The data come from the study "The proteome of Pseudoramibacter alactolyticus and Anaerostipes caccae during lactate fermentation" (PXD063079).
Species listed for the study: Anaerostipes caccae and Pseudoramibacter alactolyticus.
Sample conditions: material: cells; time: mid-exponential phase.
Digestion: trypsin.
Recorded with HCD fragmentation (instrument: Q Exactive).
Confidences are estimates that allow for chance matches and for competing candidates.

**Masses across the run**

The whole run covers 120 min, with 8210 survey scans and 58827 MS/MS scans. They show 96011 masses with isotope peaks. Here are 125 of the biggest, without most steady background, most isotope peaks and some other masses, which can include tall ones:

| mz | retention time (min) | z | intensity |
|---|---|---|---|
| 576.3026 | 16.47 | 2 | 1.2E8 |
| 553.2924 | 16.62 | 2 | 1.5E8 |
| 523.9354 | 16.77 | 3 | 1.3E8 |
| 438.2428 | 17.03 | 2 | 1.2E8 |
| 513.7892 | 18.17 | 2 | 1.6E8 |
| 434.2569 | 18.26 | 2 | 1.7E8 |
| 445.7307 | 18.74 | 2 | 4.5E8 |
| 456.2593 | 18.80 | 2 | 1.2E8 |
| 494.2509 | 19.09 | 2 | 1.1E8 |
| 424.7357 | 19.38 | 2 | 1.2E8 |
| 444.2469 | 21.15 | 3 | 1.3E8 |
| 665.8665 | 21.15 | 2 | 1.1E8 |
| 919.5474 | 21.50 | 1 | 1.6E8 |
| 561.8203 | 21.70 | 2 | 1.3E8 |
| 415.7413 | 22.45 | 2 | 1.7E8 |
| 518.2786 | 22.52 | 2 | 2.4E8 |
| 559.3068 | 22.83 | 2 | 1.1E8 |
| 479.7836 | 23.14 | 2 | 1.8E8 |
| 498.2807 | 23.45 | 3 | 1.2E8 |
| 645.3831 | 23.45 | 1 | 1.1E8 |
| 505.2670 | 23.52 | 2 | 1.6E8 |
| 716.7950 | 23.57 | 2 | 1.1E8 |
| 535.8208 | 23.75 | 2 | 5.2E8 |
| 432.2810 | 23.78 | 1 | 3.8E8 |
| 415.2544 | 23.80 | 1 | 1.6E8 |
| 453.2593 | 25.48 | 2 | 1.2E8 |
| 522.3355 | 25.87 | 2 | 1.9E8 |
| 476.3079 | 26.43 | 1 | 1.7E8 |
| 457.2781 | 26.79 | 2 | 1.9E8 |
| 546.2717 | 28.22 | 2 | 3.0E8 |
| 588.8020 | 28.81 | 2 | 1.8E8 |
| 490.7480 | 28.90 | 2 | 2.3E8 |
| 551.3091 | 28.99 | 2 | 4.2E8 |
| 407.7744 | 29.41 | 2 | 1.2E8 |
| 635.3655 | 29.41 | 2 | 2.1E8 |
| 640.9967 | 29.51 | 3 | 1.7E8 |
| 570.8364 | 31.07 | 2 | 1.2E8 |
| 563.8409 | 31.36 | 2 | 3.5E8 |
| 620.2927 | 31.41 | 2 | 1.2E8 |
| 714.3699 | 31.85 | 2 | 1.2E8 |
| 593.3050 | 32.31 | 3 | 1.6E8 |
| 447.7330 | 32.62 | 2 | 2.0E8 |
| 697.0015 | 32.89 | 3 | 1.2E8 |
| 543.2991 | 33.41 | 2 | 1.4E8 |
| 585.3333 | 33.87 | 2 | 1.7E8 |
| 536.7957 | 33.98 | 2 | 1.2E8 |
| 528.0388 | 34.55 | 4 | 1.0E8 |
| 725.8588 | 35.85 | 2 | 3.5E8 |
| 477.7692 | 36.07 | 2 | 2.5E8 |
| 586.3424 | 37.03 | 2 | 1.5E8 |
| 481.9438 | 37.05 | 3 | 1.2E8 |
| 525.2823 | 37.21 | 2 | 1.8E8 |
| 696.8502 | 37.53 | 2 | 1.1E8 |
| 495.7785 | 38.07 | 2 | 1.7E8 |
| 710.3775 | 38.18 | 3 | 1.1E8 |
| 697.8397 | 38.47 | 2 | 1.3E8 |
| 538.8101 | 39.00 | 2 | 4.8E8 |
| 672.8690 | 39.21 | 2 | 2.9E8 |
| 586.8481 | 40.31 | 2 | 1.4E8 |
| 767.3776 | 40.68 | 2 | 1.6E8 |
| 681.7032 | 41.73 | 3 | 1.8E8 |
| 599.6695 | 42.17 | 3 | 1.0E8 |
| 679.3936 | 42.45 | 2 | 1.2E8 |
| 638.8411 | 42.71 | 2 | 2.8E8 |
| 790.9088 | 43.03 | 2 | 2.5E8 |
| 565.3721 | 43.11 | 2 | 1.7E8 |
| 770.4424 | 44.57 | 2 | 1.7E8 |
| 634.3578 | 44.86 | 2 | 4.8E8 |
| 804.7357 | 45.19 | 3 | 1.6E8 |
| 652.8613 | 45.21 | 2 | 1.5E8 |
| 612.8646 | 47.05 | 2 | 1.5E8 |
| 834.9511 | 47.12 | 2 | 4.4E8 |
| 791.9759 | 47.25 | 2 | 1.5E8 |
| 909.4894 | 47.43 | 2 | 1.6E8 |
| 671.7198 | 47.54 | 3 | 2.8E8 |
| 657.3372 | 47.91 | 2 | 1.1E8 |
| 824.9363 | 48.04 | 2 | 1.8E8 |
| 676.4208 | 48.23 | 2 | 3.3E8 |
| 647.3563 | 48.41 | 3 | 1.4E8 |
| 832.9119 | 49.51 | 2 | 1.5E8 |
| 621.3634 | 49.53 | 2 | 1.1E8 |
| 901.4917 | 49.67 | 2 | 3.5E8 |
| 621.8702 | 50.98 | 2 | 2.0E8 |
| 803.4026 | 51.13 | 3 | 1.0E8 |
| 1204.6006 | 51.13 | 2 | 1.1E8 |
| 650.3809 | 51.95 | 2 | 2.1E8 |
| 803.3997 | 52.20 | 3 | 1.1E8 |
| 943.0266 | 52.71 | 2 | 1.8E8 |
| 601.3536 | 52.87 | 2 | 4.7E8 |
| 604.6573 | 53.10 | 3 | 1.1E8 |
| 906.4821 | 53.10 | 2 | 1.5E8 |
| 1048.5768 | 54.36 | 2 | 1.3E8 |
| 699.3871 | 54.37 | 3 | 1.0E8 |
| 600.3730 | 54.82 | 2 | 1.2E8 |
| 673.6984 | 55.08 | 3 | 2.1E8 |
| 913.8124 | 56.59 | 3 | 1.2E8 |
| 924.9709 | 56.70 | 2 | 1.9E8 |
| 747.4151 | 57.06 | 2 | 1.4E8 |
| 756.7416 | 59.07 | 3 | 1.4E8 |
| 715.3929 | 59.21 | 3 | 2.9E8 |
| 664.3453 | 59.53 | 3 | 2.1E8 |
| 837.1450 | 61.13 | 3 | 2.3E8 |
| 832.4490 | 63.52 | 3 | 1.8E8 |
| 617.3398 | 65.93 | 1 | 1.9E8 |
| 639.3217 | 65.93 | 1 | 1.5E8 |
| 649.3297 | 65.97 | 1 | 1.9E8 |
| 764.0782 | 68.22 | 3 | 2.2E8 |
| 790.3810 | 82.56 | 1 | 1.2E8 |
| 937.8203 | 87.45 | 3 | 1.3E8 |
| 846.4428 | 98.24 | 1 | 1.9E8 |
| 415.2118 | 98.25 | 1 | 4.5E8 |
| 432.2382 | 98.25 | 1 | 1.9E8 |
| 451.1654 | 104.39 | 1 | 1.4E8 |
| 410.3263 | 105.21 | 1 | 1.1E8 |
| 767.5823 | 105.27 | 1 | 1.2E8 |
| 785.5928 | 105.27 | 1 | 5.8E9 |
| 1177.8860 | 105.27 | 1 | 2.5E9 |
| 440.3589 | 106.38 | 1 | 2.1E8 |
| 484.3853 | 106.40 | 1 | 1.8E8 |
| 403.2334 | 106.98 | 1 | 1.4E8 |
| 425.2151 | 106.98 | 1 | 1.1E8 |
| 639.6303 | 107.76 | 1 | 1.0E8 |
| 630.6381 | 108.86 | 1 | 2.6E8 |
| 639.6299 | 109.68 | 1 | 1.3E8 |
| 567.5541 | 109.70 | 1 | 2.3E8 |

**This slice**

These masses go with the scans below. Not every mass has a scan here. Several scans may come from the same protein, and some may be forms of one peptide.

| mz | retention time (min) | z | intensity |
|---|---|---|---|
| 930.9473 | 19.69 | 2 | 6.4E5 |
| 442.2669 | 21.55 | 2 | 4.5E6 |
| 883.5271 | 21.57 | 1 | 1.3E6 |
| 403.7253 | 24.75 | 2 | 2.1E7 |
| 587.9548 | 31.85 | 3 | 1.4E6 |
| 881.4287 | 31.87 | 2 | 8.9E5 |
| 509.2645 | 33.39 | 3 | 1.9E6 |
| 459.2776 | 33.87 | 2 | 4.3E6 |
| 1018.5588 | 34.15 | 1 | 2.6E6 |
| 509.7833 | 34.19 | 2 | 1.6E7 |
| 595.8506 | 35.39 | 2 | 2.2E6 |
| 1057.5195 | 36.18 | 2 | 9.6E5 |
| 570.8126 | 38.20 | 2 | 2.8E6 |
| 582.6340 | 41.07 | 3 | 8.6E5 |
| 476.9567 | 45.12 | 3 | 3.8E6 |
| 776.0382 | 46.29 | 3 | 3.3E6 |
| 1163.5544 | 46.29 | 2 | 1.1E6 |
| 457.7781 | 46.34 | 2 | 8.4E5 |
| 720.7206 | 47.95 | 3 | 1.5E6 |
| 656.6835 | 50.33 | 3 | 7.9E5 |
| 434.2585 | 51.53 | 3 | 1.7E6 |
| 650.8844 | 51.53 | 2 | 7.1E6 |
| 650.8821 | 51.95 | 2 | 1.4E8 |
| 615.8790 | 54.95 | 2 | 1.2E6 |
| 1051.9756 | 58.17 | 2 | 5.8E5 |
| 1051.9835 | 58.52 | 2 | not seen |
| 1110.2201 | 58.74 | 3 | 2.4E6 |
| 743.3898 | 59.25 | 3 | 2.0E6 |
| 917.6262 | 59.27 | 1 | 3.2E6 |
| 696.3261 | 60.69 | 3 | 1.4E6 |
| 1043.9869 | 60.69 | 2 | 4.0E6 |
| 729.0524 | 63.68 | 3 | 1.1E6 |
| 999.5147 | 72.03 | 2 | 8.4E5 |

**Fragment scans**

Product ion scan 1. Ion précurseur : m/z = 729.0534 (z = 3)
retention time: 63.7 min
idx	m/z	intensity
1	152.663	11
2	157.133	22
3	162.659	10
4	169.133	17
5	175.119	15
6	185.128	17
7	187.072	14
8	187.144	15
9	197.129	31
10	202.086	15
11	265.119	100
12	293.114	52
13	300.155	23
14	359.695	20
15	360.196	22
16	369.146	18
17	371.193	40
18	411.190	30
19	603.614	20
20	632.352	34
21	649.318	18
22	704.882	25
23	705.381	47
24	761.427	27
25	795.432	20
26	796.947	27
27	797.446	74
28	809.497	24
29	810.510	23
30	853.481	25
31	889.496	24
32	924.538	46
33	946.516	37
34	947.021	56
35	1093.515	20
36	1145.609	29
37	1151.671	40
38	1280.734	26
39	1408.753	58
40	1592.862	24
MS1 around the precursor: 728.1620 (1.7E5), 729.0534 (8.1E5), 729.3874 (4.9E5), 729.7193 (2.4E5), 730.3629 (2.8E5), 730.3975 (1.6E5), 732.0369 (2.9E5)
Peak identities: 175.119 (y1), 809.497 (y6), 924.538 (y7), 1151.671 (y9), 1408.753 (y11), 704.882 (y11++), 761.427 (y12++), 1592.862 (y13), 796.947 (y13++), 853.481 (y14++), 946.516 (y16++), 293.114 (b2), 265.119 (a2), 157.133 (LA-CO internal), 185.128 (LA internal), 187.072 (EG internal), 300.155 (GEL internal), 371.193 (IEQ internal), 705.381 (y11++ 13C), 797.446 (y13++ 13C), 947.021 (y16++ 13C)
Proposed sequence: YEGELAIEQNLDKFFIVR selected as M+1
Match confidence: 0.99
Source protein: dTDP-4-dehydrorhamnose reductase (rfbD, B0MHD2, Anaerostipes caccae)

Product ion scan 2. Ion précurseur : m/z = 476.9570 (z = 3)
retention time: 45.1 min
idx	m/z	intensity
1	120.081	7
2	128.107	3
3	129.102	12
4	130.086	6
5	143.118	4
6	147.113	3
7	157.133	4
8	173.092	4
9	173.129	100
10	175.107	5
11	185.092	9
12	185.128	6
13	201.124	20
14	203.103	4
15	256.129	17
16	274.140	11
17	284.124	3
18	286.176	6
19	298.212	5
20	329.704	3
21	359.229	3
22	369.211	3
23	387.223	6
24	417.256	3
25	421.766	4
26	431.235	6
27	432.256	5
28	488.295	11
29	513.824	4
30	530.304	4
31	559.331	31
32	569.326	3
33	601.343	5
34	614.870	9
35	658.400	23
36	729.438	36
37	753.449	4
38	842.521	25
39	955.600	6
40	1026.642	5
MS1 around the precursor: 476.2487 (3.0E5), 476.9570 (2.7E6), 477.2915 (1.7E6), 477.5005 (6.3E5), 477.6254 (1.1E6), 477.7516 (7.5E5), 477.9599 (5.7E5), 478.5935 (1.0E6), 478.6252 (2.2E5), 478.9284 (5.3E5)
Peak identities: 147.113 (y1), 417.256 (y3), 488.295 (y4), 559.331 (y5), 658.400 (y6), 329.704 (y6++), 729.438 (y7), 842.521 (y8), 421.766 (y8++), 955.600 (y9), 1026.642 (y10), 513.824 (y10++), 614.870 (y12++), 201.124 (b2), 129.102 (y1-H2O), 130.086 (y1-NH3), 569.326 (b6-H2O), 753.449 (b8-H2O), 173.129 (a2), 157.133 (AL-CO internal), 173.092 (TA internal), 175.107 (TT-CO internal), 185.092 (TT-H2O internal), 185.128 (AL internal), 203.103 (TT internal), 256.129 (TTA-H2O internal), 274.140 (TTA internal), 286.176 (TAL internal), 298.212 (ALL internal), 387.223 (LTTA internal)
Proposed sequence: SLTTALLAVAANRK
Match confidence: 0.99
Source protein: Iron-sulfur cluster carrier protein (ANACAC_00821, B0MB94, Anaerostipes caccae)

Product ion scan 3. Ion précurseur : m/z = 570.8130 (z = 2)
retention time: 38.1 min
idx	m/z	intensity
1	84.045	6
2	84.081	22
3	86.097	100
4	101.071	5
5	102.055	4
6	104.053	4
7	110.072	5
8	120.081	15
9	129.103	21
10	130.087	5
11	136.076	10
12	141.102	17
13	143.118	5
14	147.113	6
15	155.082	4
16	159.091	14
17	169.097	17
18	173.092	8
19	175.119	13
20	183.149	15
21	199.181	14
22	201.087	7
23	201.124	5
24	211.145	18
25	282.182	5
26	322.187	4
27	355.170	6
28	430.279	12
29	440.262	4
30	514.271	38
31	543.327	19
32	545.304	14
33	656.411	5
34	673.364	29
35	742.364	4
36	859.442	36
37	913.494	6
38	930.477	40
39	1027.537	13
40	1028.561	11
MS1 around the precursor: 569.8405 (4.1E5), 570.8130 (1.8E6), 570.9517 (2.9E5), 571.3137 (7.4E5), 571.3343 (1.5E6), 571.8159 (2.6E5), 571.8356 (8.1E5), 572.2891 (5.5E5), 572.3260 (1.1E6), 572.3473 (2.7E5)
Peak identities: 175.119 (y1), 430.279 (y4), 545.304 (y5), 673.364 (y6), 859.442 (y7), 930.477 (y8), 1027.537 (y9), 514.271 (y9++), 211.145 (b2), 282.182 (b3), 183.149 (a2), 141.102 (PA-CO internal), 169.097 (PA internal), 84.045 (Imm-Q-NH3), 86.097 (Imm-L/I), 101.071 (Imm-Q), 159.091 (Imm-W)
Proposed sequence: LPAWQDALAR
Match confidence: 0.99
Source protein: dTDP-4-dehydrorhamnose reductase (rfbD, B0MHD2, Anaerostipes caccae)

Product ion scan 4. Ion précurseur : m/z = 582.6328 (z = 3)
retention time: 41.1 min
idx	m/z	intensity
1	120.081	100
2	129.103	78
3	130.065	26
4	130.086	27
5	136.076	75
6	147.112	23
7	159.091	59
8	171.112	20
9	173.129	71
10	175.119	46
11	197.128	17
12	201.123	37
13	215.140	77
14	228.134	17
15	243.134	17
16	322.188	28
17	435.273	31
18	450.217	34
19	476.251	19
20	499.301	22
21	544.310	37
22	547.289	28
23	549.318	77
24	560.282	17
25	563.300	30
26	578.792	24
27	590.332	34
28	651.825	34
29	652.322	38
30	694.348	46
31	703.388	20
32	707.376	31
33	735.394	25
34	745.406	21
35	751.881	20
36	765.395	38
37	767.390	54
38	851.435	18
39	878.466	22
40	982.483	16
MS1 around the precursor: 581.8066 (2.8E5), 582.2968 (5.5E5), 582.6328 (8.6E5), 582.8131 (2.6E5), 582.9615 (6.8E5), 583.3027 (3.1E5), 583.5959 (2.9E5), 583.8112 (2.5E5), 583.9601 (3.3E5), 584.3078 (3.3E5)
Peak identities: 147.112 (y1), 745.406 (y7), 651.825 (y12++), 751.881 (y14++), 243.134 (b2), 129.103 (y1-H2O), 130.086 (y1-NH3), 476.251 (y9-H2O++), 215.140 (a2), 120.081 (Imm-F), 652.322 (y12++ 13C)
Proposed sequence: EISIFGESHIDGIAEK selected as M+1
Match confidence: 0.65
Source protein: Iron-sulfur cluster carrier protein (ANACAC_00821, B0MB94, Anaerostipes caccae), if the peptide is right

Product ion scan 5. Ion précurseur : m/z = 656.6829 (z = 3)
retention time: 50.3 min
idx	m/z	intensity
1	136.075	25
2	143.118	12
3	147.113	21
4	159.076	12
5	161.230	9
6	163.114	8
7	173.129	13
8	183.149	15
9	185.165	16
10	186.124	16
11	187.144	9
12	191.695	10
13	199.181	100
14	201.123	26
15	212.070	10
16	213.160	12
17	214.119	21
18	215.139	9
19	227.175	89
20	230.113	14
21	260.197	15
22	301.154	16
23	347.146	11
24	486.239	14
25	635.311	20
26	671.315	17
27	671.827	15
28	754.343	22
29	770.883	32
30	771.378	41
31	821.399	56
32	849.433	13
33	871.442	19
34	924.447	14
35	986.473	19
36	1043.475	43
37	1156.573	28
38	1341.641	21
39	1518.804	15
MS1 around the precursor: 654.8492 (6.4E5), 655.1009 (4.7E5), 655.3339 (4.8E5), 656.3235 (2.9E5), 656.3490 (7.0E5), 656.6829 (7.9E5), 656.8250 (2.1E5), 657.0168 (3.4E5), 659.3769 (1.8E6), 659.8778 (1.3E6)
Peak identities: 147.113 (y1), 260.197 (y2), 635.311 (y5), 986.473 (y8), 1043.475 (y9), 1156.573 (y10), 1341.641 (y12), 671.315 (y12++), 770.883 (y15++), 821.399 (y16++), 227.175 (b2), 199.181 (a2), 159.076 (TG internal), 173.129 (VT-CO internal), 185.165 (LV-CO internal), 201.123 (VT internal), 213.160 (LV internal), 230.113 (TGA internal), 771.378 (y15++ 13C)
Proposed sequence: ILVTGAAGQLGHDVMDELK selected as M+1
Match confidence: 0.99
Source protein: dTDP-4-dehydrorhamnose reductase (rfbD, B0MHD2, Anaerostipes caccae)

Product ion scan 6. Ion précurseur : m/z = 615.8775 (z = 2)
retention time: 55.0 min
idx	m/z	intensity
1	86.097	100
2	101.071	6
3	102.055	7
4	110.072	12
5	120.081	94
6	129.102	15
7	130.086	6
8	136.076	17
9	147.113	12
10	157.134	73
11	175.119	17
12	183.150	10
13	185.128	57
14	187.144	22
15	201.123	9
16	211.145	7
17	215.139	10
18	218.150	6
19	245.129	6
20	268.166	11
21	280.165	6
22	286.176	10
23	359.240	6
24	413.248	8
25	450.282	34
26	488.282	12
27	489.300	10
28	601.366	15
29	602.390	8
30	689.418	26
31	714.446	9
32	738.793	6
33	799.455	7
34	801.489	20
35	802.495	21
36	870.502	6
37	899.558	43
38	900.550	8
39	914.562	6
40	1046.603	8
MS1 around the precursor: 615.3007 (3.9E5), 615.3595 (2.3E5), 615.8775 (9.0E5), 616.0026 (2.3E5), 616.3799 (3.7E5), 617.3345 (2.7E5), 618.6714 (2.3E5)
Peak identities: 147.113 (y1), 218.150 (y2), 489.300 (y5), 602.390 (y6), 689.418 (y7), 899.558 (y9), 450.282 (y9++), 185.128 (b2), 129.102 (y1-H2O), 130.086 (y1-NH3), 201.123 (y2-NH3), 157.134 (a2), 183.150 (PL-CO internal), 211.145 (PL internal), 245.129 (FP internal), 86.097 (Imm-L/I), 120.081 (Imm-F)
Proposed sequence: ALFPLSISLAAK
Match confidence: 0.99
Source protein: Selenate reductase, YgfK subunit (ANACAC_03781, B0MJG9, Anaerostipes caccae)

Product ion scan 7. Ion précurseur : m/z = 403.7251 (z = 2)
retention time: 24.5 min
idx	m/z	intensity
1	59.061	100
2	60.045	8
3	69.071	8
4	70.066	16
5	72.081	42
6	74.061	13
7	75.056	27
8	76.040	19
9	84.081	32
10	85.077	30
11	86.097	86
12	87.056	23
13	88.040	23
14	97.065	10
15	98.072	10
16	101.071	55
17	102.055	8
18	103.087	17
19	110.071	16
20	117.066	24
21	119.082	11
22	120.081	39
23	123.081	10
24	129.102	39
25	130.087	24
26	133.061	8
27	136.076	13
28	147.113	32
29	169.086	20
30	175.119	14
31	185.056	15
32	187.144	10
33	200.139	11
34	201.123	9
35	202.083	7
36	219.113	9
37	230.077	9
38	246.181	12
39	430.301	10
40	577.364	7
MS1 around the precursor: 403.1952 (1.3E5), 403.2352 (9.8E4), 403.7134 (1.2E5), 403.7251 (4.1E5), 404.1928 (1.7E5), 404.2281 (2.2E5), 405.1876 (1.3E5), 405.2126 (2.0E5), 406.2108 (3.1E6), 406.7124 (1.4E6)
Peak identities: -
Proposed sequence: none found

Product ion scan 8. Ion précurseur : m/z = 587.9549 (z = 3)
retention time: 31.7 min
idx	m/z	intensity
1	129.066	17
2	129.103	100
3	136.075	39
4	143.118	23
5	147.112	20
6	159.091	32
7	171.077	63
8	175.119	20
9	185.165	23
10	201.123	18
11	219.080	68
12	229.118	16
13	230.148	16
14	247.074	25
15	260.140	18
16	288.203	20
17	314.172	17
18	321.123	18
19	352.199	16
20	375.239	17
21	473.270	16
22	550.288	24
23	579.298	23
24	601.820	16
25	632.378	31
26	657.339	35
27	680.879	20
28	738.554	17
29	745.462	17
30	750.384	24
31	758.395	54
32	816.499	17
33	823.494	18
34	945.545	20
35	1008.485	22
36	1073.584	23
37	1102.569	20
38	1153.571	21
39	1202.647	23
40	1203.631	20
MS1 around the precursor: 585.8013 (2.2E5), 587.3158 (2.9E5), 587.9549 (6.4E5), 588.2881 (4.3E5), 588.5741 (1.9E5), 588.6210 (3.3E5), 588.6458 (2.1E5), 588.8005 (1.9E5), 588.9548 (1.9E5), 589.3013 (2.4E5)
Peak identities: 175.119 (y1), 288.203 (y2), 375.239 (y3), 632.378 (y5), 745.462 (y6), 816.499 (y7), 945.545 (y8), 473.270 (y8++), 1073.584 (y9), 1202.647 (y10), 601.820 (y10++), 758.395 (y13++), 247.074 (b2), 657.339 (y11-NH3++), 219.080 (a2), 314.172 (EAL internal)
Proposed sequence: DMGQQEQEALKESLR
Match confidence: 0.99
Source protein: Transcriptional regulator, MarR family (ANACAC_03499, B0MIP4, Anaerostipes caccae)

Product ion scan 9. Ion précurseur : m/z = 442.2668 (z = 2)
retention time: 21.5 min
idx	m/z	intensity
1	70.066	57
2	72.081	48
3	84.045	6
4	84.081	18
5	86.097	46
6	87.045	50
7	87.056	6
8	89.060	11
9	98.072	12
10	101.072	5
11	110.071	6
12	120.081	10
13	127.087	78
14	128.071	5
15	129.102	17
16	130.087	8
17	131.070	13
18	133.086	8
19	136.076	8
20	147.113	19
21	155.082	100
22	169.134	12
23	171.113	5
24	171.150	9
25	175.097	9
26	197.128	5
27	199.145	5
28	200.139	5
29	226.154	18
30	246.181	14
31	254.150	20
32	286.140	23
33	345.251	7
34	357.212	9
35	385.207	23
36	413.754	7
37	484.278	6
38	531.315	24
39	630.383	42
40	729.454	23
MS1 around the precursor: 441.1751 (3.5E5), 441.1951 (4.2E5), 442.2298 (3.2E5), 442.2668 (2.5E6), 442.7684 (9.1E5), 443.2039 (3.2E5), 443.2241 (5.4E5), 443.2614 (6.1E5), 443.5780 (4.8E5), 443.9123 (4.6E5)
Peak identities: 147.113 (y1), 246.181 (y2), 345.251 (y3), 531.315 (y5), 630.383 (y6), 729.454 (y7), 413.754 (y8++), 155.082 (b2), 254.150 (b3), 129.102 (y1-H2O), 130.087 (y1-NH3), 127.087 (a2), 226.154 (a3), 169.134 (PV-CO internal), 171.113 (VA internal), 171.150 (VV-CO internal), 197.128 (PV internal), 199.145 (VV internal), 286.140 (VAD internal), 385.207 (VVAD internal), 70.066 (Imm-P), 72.081 (Imm-V), 84.081 (Imm-K-NH3)
Proposed sequence: GPVVADVVK
Match confidence: 0.99
Source protein: Iron-sulfur cluster carrier protein (ANACAC_00821, B0MB94, Anaerostipes caccae)

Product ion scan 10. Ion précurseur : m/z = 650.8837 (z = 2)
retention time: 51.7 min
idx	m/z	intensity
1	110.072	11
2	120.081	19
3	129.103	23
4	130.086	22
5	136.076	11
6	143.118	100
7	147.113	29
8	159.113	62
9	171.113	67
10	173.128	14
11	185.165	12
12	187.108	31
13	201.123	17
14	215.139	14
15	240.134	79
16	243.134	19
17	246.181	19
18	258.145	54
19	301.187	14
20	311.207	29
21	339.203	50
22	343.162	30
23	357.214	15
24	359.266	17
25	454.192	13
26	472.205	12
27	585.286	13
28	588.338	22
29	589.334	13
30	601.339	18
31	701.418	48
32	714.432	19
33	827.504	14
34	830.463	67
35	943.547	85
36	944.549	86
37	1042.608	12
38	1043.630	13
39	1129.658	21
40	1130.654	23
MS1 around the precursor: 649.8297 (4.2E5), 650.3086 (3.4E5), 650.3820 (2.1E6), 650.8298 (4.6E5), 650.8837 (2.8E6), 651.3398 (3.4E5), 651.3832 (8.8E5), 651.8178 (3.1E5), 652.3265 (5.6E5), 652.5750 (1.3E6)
Peak identities: 147.113 (y1), 246.181 (y2), 359.266 (y3), 588.338 (y5), 701.418 (y6), 830.463 (y7), 943.547 (y8), 1042.608 (y9), 1129.658 (y10), 171.113 (b2), 258.145 (b3), 357.214 (b4), 129.103 (y1-H2O), 130.086 (y1-NH3), 240.134 (b3-H2O), 339.203 (b4-H2O), 143.118 (a2), 159.113 (SV-CO internal), 173.128 (LS-CO internal), 187.108 (SV internal), 201.123 (LS internal), 215.139 (LE-CO internal), 243.134 (LE internal), 343.162 (LND internal), 472.205 (ELND internal), 944.549 (y8 13C), 1130.654 (y10 13C)
Proposed sequence: GLSVLELNDLVK selected as M+1
Match confidence: 0.90
Source protein: Large ribosomal subunit protein bL12 (rplL, B0MHE4, Anaerostipes caccae)

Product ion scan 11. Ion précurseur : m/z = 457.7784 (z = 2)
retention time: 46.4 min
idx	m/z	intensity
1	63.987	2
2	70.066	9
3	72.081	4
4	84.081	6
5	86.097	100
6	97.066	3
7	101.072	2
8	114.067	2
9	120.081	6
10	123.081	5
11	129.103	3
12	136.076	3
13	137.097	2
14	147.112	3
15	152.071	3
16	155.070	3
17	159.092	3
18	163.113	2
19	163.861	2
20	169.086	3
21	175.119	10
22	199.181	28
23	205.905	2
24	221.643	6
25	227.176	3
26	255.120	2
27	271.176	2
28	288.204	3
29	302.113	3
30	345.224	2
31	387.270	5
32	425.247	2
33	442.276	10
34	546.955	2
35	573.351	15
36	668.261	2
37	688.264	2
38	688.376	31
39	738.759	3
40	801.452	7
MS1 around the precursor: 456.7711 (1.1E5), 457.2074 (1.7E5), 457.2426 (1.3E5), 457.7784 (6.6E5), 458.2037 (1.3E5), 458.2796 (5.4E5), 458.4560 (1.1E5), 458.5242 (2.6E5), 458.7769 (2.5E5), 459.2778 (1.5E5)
Peak identities: 175.119 (y1), 288.204 (y2), 387.270 (y3), 573.351 (y4), 688.376 (y5), 801.452 (y6), 227.176 (b2), 271.176 (y2-NH3), 199.181 (a2), 302.113 (DW internal), 72.081 (Imm-V), 86.097 (Imm-L/I), 159.092 (Imm-W)
Proposed sequence: LLDWVLR
Match confidence: 0.99
Source protein: Selenate reductase, YgfK subunit (ANACAC_03781, B0MJG9, Anaerostipes caccae)

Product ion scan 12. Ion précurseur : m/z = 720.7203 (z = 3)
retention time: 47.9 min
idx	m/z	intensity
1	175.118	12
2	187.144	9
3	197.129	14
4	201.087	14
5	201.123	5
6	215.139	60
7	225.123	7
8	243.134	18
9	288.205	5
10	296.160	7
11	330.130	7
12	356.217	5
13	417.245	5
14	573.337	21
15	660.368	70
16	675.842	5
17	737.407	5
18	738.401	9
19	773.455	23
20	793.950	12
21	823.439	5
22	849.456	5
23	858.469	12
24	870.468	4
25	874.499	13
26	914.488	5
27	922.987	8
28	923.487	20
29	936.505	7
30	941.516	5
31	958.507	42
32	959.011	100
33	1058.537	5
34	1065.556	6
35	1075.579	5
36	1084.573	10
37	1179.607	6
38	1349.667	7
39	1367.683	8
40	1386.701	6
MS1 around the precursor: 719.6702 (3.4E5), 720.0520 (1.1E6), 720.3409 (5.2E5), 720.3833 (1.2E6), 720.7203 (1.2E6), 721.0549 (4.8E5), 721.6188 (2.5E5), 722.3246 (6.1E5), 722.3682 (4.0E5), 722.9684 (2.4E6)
Peak identities: 175.118 (y1), 417.245 (y3), 573.337 (y5), 660.368 (y6), 773.455 (y7), 874.499 (y8), 1075.579 (y10), 737.407 (y13++), 793.950 (y14++), 858.469 (y15++), 922.987 (y16++), 958.507 (y17++), 243.134 (b2), 1058.537 (y10-NH3), 849.456 (y15-H2O++), 225.123 (b2-H2O), 296.160 (b3-H2O), 823.439 (b7-H2O), 936.505 (b8-H2O), 1065.556 (b9-H2O), 1179.607 (b10-H2O), 1367.683 (b12-H2O), 215.139 (a2), 201.087 (AE internal), 201.123 (IS internal), 330.130 (AEE internal), 923.487 (y16++ 13C), 959.011 (y17++ 13C)
Proposed sequence: EIAEELRLENSTISGVLER selected as M+2
Match confidence: 0.99
Source protein: Transcriptional regulator, MarR family (ANACAC_03499, B0MIP4, Anaerostipes caccae)

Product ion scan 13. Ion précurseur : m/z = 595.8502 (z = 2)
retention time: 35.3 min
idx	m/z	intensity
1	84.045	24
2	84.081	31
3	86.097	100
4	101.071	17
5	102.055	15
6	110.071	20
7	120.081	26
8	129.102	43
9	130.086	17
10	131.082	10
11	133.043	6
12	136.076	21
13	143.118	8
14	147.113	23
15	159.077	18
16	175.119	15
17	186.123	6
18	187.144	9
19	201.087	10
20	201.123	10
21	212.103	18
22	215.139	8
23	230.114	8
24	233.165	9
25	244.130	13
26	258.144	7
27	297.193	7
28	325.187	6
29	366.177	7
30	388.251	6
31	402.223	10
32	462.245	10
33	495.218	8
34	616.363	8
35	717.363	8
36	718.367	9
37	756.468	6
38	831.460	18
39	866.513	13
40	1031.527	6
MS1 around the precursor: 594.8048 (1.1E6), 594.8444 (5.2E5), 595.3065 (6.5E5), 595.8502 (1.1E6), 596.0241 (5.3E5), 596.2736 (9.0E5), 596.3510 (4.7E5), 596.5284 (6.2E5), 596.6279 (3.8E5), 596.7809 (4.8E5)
Peak identities: 175.119 (y1), 756.468 (y6), 84.045 (Imm-Q-NH3), 86.097 (Imm-L/I), 101.071 (Imm-Q), 136.076 (Imm-Y)
Proposed sequence: YGTLQQIIVR
Match confidence: 0.45
Source protein: YqbQ/XkdQ domain-containing protein (ANACAC_00605, B0MAN0, Anaerostipes caccae), if the peptide is right

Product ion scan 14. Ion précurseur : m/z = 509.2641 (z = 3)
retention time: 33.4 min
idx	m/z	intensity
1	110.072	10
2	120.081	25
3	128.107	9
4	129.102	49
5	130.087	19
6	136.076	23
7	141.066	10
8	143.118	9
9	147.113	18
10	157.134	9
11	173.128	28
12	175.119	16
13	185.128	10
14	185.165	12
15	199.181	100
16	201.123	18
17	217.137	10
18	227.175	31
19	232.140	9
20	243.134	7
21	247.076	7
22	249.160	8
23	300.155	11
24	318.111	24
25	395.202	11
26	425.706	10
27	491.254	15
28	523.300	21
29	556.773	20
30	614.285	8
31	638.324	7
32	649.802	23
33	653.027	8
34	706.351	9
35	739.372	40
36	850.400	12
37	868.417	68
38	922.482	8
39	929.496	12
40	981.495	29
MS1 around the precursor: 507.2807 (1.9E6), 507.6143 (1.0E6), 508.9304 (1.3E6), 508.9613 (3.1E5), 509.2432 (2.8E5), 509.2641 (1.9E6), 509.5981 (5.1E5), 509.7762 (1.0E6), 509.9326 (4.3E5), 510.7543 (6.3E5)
Peak identities: 175.119 (y1), 232.140 (y2), 395.202 (y3), 523.300 (y4), 638.324 (y5), 739.372 (y6), 868.417 (y7), 981.495 (y8), 491.254 (y8++), 556.773 (y9++), 614.285 (y10++), 649.802 (y11++), 706.351 (y12++), 227.175 (b2), 850.400 (y7-H2O), 425.706 (y7-H2O++), 199.181 (a2), 157.134 (LA-CO internal), 185.128 (LA internal), 243.134 (IE internal), 247.076 (DM internal), 300.155 (LAD internal), 318.111 (ADM internal), 136.076 (Imm-Y)
Proposed sequence: LLADMIETDKYGR selected as M+1
Match confidence: 0.99
Source protein: dTDP-4-dehydrorhamnose reductase (rfbD, B0MHD2, Anaerostipes caccae)

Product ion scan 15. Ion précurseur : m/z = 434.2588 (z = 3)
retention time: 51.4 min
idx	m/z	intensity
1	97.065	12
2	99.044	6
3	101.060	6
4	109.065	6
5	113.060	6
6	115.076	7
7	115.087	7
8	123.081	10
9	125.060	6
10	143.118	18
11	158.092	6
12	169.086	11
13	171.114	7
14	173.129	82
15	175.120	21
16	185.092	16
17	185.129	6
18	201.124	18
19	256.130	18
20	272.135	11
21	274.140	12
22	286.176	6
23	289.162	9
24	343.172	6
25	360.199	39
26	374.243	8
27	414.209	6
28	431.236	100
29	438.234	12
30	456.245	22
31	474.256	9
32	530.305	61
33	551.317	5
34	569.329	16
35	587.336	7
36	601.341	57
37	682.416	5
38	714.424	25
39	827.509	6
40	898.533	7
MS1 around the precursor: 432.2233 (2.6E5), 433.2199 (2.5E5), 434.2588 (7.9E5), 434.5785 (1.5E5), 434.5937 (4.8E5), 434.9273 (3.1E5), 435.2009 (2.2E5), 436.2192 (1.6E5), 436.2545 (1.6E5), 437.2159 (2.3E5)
Against scan 2, this peptide measures about 128.09 Da lighter. Recurring here: scan 2's b2. Shifted by that mass: scan 2's y3 to 289.162 (y2 here), y4 to 360.199 (y3 here), y5 to 431.236 (y4 here), y6 to 530.305 (y5 here), y7 to 601.341 (y6 here).
Peak identities: 175.120 (y1), 289.162 (y2), 360.199 (y3), 431.236 (y4), 530.305 (y5), 601.341 (y6), 714.424 (y7), 827.509 (y8), 201.124 (b2), 474.256 (b5), 587.336 (b6), 158.092 (y1-NH3), 272.135 (y2-NH3), 343.172 (y3-NH3), 414.209 (y4-NH3), 456.245 (b5-H2O), 569.329 (b6-H2O), 682.416 (b7-H2O), 173.129 (a2), 143.118 (AV-CO internal), 171.114 (AV internal), 185.129 (AL internal), 256.130 (TTA-H2O internal), 274.140 (TTA internal), 286.176 (TAL internal)
Proposed sequence: SLTTALLAVAANR
Match confidence: 0.99
Source protein: Iron-sulfur cluster carrier protein (ANACAC_00821, B0MB94, Anaerostipes caccae)

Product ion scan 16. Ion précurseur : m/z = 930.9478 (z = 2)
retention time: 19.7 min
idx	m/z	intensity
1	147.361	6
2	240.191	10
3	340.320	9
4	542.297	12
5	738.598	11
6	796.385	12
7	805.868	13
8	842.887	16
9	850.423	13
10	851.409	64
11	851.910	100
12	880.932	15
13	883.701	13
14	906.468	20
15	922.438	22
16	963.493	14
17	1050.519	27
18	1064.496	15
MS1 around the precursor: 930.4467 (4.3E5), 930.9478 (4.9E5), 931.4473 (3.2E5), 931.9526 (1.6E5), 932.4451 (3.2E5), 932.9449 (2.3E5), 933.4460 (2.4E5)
Peak identities: -
Proposed sequence: no peptide assigned

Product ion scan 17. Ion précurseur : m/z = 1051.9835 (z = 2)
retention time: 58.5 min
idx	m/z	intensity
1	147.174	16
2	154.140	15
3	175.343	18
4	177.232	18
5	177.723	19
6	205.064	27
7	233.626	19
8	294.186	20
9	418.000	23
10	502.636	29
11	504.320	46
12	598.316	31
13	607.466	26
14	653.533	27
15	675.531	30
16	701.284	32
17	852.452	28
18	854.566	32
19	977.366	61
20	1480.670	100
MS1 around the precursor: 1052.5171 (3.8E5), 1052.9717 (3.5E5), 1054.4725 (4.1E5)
Peak identities: 294.186 (y2), 504.320 (y4), 1480.670 (y13), 205.064 (b2)
Proposed sequence: M(+15.99)GAFTVPGDGC(+57.02)IDFDPIFK
Match confidence: 0.60
Source protein: Inosose dehydratase (iolE, B0MFL3, Anaerostipes caccae), if the peptide is right

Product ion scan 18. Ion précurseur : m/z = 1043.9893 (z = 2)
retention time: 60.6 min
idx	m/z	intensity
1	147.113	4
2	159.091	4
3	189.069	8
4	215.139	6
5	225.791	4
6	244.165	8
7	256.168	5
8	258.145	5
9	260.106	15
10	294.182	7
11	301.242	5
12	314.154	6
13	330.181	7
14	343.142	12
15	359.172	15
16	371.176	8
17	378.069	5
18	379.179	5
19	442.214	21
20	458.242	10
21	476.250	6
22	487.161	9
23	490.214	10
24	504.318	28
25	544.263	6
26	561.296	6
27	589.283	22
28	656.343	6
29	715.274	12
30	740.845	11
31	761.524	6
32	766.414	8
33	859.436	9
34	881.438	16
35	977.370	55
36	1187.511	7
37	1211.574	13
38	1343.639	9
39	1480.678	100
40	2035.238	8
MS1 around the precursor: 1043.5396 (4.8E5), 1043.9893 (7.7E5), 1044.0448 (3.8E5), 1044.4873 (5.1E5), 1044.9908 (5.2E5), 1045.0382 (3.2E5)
Peak identities: 147.113 (y1), 294.182 (y2), 504.318 (y4), 766.414 (y6), 881.438 (y7), 1211.574 (y10), 1480.678 (y13), 740.845 (y13++), 189.069 (b2), 260.106 (b3), 490.214 (b5-H2O), 589.283 (b6-H2O), 487.161 (PGDGC(+57.02) internal)
Proposed sequence: MGAFTVPGDGC(+57.02)IDFDPIFK
Match confidence: 0.99
Source protein: Inosose dehydratase (iolE, B0MFL3, Anaerostipes caccae)

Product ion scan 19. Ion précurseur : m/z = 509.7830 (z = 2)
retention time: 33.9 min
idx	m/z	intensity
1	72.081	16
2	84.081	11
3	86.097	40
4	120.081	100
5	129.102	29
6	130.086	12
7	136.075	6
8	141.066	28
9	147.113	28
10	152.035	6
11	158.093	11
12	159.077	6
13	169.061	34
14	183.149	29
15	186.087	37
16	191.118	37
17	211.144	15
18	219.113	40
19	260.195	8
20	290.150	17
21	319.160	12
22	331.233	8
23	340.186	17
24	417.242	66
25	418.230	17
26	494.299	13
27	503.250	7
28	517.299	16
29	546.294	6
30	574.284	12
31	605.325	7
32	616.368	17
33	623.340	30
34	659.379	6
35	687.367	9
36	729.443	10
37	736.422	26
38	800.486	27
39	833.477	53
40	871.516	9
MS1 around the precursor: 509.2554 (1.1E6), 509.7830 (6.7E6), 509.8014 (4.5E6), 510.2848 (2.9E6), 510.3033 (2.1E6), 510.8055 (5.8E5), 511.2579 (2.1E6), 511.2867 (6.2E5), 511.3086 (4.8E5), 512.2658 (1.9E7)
Peak identities: 147.113 (y1), 260.195 (y2), 331.233 (y3), 494.299 (y4), 623.340 (y5), 736.422 (y6), 833.477 (y7), 417.242 (y7++), 186.087 (b2), 129.102 (y1-H2O), 130.086 (y1-NH3), 605.325 (y5-H2O), 169.061 (b2-NH3), 158.093 (a2), 183.149 (PL-CO internal), 211.144 (PL internal), 340.186 (PLE internal), 503.250 (PLEY internal), 574.284 (PLEYA internal), 687.367 (PLEYAL internal), 84.081 (Imm-K-NH3), 86.097 (Imm-L/I), 136.075 (Imm-Y)
Proposed sequence: ANPLEYALK
Match confidence: 0.99
Source protein: Inosose dehydratase (iolE, B0MFL3, Anaerostipes caccae)
Probably mixed in: FAALVVVGDK [z=2] - 219.113 (b2), 290.150 (b3), 319.160 (y3), 418.230 (y4), 517.299 (y5), 616.368 (y6), 800.486 (y8)

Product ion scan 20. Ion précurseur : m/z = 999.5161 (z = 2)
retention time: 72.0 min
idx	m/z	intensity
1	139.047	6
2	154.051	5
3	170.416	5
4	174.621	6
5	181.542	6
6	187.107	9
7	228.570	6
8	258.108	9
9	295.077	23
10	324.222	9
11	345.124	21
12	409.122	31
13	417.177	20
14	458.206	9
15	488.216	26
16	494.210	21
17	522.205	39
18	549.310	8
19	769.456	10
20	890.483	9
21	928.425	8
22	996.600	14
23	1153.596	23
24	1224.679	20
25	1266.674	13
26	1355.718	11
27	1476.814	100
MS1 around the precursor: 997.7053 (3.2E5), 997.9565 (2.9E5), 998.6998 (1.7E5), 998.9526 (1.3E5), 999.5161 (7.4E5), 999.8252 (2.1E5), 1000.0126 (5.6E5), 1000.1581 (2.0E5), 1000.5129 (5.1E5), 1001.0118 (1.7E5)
Peak identities: 1153.596 (y10), 1266.674 (y11), 1476.814 (y13), 295.077 (b2), 409.122 (b3), 522.205 (b4), 345.124 (b3-CH4SO), 458.206 (b4-CH4SO), 494.210 (a4)
Proposed sequence: M(+15.99)M(+15.99)NIPILGIVENMSYIK
Match confidence: 0.90
Source protein: Iron-sulfur cluster carrier protein (ANACAC_00821, B0MB94, Anaerostipes caccae)

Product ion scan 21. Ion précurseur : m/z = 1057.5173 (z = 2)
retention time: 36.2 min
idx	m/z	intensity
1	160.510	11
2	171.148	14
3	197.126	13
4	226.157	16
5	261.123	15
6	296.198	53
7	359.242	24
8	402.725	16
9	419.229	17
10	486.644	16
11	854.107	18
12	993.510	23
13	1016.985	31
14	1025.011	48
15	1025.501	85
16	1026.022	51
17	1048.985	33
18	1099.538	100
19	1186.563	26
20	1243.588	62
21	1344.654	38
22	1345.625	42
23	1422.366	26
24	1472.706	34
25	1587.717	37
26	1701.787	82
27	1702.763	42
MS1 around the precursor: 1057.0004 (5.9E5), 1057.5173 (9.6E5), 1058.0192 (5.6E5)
Peak identities: 359.242 (y3), 1099.538 (y9), 1186.563 (y10), 1243.588 (y11), 1344.654 (y12), 1472.706 (y13), 1587.717 (y14), 1701.787 (y15), 197.126 (b2-H2O), 296.198 (b3-H2O)
Proposed sequence: LTVVNDQTGSPTYTYDLAR
Match confidence: 0.90
Source protein: dTDP-4-dehydrorhamnose reductase (rfbD, B0MHD2, Anaerostipes caccae)

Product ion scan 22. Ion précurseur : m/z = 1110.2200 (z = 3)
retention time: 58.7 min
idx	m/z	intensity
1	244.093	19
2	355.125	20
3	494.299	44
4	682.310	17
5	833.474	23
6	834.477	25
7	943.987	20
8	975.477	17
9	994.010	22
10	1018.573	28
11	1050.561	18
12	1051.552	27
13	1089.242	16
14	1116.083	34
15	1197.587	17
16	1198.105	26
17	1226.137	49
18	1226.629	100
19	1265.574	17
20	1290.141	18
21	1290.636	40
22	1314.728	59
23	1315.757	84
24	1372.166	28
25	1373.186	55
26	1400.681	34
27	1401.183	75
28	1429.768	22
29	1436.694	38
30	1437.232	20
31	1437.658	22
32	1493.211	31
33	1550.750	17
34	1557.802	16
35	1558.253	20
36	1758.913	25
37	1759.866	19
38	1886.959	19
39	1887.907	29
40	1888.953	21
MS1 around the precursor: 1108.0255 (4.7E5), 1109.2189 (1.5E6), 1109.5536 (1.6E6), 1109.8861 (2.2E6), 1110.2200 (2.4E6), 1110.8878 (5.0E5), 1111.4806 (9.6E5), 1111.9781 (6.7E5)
Peak identities: 494.299 (y4), 833.474 (y7), 1018.573 (y9), 1314.728 (y12), 1429.768 (y13), 1758.913 (y16), 1887.907 (y17), 994.010 (y18++), 1050.561 (y19++), 1116.083 (y20++), 1197.587 (y21++), 1290.636 (y23++), 1372.166 (y24++), 1400.681 (y25++), 1493.211 (y27++), 1550.750 (b14-H2O), 834.477 (y7 13C), 1401.183 (y25++ 13C)
Proposed sequence: VLENAGYEGYMLVEAEQ(+0.98)DPAKANPLEYALK selected as M+2
Match confidence: 0.90
Source protein: Inosose dehydratase (iolE, B0MFL3, Anaerostipes caccae)

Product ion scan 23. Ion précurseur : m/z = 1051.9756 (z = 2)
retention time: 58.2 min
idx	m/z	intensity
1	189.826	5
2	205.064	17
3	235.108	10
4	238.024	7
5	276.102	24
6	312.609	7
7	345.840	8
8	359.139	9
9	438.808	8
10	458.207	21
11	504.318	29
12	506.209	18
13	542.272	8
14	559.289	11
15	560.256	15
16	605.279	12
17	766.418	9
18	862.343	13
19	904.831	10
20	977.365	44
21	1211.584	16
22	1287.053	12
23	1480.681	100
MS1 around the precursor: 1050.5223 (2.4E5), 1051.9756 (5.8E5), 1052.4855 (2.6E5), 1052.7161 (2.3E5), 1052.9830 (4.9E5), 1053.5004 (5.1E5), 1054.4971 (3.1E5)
Relative to scan 18, the neutral mass is about 15.97 Da heavier. The peaks in common include that scan's y4, y6, y10 and y13.
Peak identities: 504.318 (y4), 766.418 (y6), 1211.584 (y10), 1480.681 (y13), 205.064 (b2), 276.102 (b3), 506.209 (b5-H2O), 559.289 (b6-CH4SO), 605.279 (b6-H2O)
Proposed sequence: M(+15.99)GAFTVPGDGC(+57.02)IDFDPIFK
Match confidence: 0.90
Source protein: Inosose dehydratase (iolE, B0MFL3, Anaerostipes caccae)

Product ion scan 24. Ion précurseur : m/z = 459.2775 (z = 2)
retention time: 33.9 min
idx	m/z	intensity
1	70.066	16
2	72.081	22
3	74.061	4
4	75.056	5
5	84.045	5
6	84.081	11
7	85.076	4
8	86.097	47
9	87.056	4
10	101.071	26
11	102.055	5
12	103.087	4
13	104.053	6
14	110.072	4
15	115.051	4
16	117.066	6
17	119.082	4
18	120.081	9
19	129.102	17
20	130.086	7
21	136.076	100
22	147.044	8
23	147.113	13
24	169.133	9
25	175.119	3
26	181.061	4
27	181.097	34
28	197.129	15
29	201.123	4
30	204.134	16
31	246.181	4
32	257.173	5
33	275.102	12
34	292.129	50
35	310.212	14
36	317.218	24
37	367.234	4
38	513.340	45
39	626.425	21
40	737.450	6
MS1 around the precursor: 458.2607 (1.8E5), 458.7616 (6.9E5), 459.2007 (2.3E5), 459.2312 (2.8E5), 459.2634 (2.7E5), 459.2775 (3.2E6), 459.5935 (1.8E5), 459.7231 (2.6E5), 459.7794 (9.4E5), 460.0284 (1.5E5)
Peak identities: 147.113 (y1), 204.134 (y2), 317.218 (y3), 513.340 (y5), 257.173 (y5++), 626.425 (y6), 292.129 (b2), 129.102 (y1-H2O), 130.086 (y1-NH3), 737.450 (y7-NH3), 275.102 (b2-NH3), 169.133 (PV-CO internal), 197.129 (PV internal), 310.212 (IPV internal), 367.234 (PVLG internal), 70.066 (Imm-P), 72.081 (Imm-V), 84.045 (Imm-Q-NH3), 84.081 (Imm-K-NH3), 86.097 (Imm-L/I), 101.071 (Imm-Q), 136.076 (Imm-Y)
Proposed sequence: YQIPVLGK
Match confidence: 0.99
Source protein: Iron-sulfur cluster carrier protein (ANACAC_00821, B0MB94, Anaerostipes caccae)

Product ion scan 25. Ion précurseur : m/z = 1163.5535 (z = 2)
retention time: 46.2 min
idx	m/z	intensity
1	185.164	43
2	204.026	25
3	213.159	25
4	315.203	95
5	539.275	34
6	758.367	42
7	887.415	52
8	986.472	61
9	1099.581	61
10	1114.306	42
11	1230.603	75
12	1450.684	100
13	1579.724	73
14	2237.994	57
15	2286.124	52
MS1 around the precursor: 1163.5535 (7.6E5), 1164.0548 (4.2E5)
Peak identities: 315.203 (y3), 758.367 (y7), 887.415 (y8), 986.472 (y9), 1230.603 (y11), 1450.684 (y13), 1579.724 (y14), 213.159 (b2), 185.164 (a2)
Proposed sequence: VLENAGYEGYMLVEAEQDPAK
Match confidence: 0.90
Source protein: Inosose dehydratase (iolE, B0MFL3, Anaerostipes caccae)

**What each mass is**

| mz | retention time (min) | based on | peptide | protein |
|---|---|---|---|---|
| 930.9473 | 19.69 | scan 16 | unknown | - |
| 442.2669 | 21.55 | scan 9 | GPVVADVVK | Iron-sulfur cluster carrier protein (B0MB94) |
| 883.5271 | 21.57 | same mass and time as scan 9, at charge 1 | GPVVADVVK | Iron-sulfur cluster carrier protein (B0MB94) |
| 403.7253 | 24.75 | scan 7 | unknown | - |
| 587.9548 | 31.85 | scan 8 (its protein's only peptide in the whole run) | DMGQQEQEALKESLR | Transcriptional regulator, MarR family (B0MIP4) (rests on one peptide) |
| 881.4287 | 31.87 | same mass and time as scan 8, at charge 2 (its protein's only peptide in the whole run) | DMGQQEQEALKESLR | Transcriptional regulator, MarR family (B0MIP4) (rests on one peptide) |
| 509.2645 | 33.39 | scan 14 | LLADMIETDKYGR selected as M+1 | rfbD |
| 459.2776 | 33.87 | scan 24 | YQIPVLGK | Iron-sulfur cluster carrier protein (B0MB94) |
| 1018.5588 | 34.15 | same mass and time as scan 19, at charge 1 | ANPLEYALK | iolE |
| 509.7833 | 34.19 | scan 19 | ANPLEYALK | iolE |
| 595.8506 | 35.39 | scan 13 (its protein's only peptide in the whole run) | YGTLQQIIVR (only a guess) | YqbQ/XkdQ domain-containing protein (B0MAN0), if the peptide is right (rests on one peptide) |
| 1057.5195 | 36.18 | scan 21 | LTVVNDQTGSPTYTYDLAR | rfbD |
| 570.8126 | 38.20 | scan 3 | LPAWQDALAR | rfbD |
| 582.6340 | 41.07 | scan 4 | EISIFGESHIDGIAEK selected as M+1 (uncertain) | Iron-sulfur cluster carrier protein (B0MB94), if the peptide is right |
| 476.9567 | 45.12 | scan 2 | SLTTALLAVAANRK | Iron-sulfur cluster carrier protein (B0MB94) |
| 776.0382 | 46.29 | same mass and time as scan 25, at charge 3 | VLENAGYEGYMLVEAEQDPAK | iolE |
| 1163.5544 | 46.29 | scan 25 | VLENAGYEGYMLVEAEQDPAK | iolE |
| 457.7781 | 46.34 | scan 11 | LLDWVLR | Selenate reductase, YgfK subunit (B0MJG9) |
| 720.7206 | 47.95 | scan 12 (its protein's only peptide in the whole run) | EIAEELRLENSTISGVLER selected as M+2 | Transcriptional regulator, MarR family (B0MIP4) (rests on one peptide) |
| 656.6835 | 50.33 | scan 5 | ILVTGAAGQLGHDVMDELK selected as M+1 | rfbD |
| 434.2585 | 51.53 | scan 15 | SLTTALLAVAANR | Iron-sulfur cluster carrier protein (B0MB94) |
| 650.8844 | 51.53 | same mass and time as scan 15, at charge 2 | SLTTALLAVAANR | Iron-sulfur cluster carrier protein (B0MB94) |
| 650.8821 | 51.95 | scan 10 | GLSVLELNDLVK selected as M+1 | rplL |
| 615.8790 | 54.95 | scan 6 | ALFPLSISLAAK | Selenate reductase, YgfK subunit (B0MJG9) |
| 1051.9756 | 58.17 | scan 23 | M(+15.99)GAFTVPGDGC(+57.02)IDFDPIFK | iolE |
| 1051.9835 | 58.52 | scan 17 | M(+15.99)GAFTVPGDGC(+57.02)IDFDPIFK (uncertain) | iolE, if the peptide is right |
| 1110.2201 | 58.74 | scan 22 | VLENAGYEGYMLVEAEQ(+0.98)DPAKANPLEYALK selected as M+2 | iolE |
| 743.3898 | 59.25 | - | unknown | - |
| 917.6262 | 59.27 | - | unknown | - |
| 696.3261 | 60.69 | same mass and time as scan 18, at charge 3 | MGAFTVPGDGC(+57.02)IDFDPIFK | iolE |
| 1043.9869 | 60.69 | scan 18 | MGAFTVPGDGC(+57.02)IDFDPIFK | iolE |
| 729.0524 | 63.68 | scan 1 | YEGELAIEQNLDKFFIVR selected as M+1 | rfbD |
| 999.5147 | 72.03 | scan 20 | M(+15.99)M(+15.99)NIPILGIVENMSYIK | Iron-sulfur cluster carrier protein (B0MB94) |

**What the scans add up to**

- Scans 1, 3, 5, 14 and 21: 5 peptides of dTDP-4-dehydrorhamnose reductase (rfbD, B0MHD2, Anaerostipes caccae). These scans cover residues 3-21, 130-147, 173-204 and 265-274 of its 281 residues.
- Scans 2, 9, 15, 20 and 24: 5 peptides of Iron-sulfur cluster carrier protein (ANACAC_00821, B0MB94, Anaerostipes caccae). These scans cover residues 26-39, 102-110, 171-187 and 210-217 of its 248 residues. Scan 4 may belong here too.
- Scans 6 and 11: 2 peptides of Selenate reductase, YgfK subunit (ANACAC_03781, B0MJG9, Anaerostipes caccae). These scans cover residues 13-19 and 329-340 of its 999 residues.
- Scans 8 and 12: 2 peptides of Transcriptional regulator, MarR family (ANACAC_03499, B0MIP4, Anaerostipes caccae). These scans cover residues 52-70 and 118-132 of its 137 residues.
- Scans 18, 19, 22, 23 and 25: 4 peptides of Inosose dehydratase (iolE, B0MFL3, Anaerostipes caccae). These scans cover residues 240-288 of its 299 residues. Scan 17 may belong here too.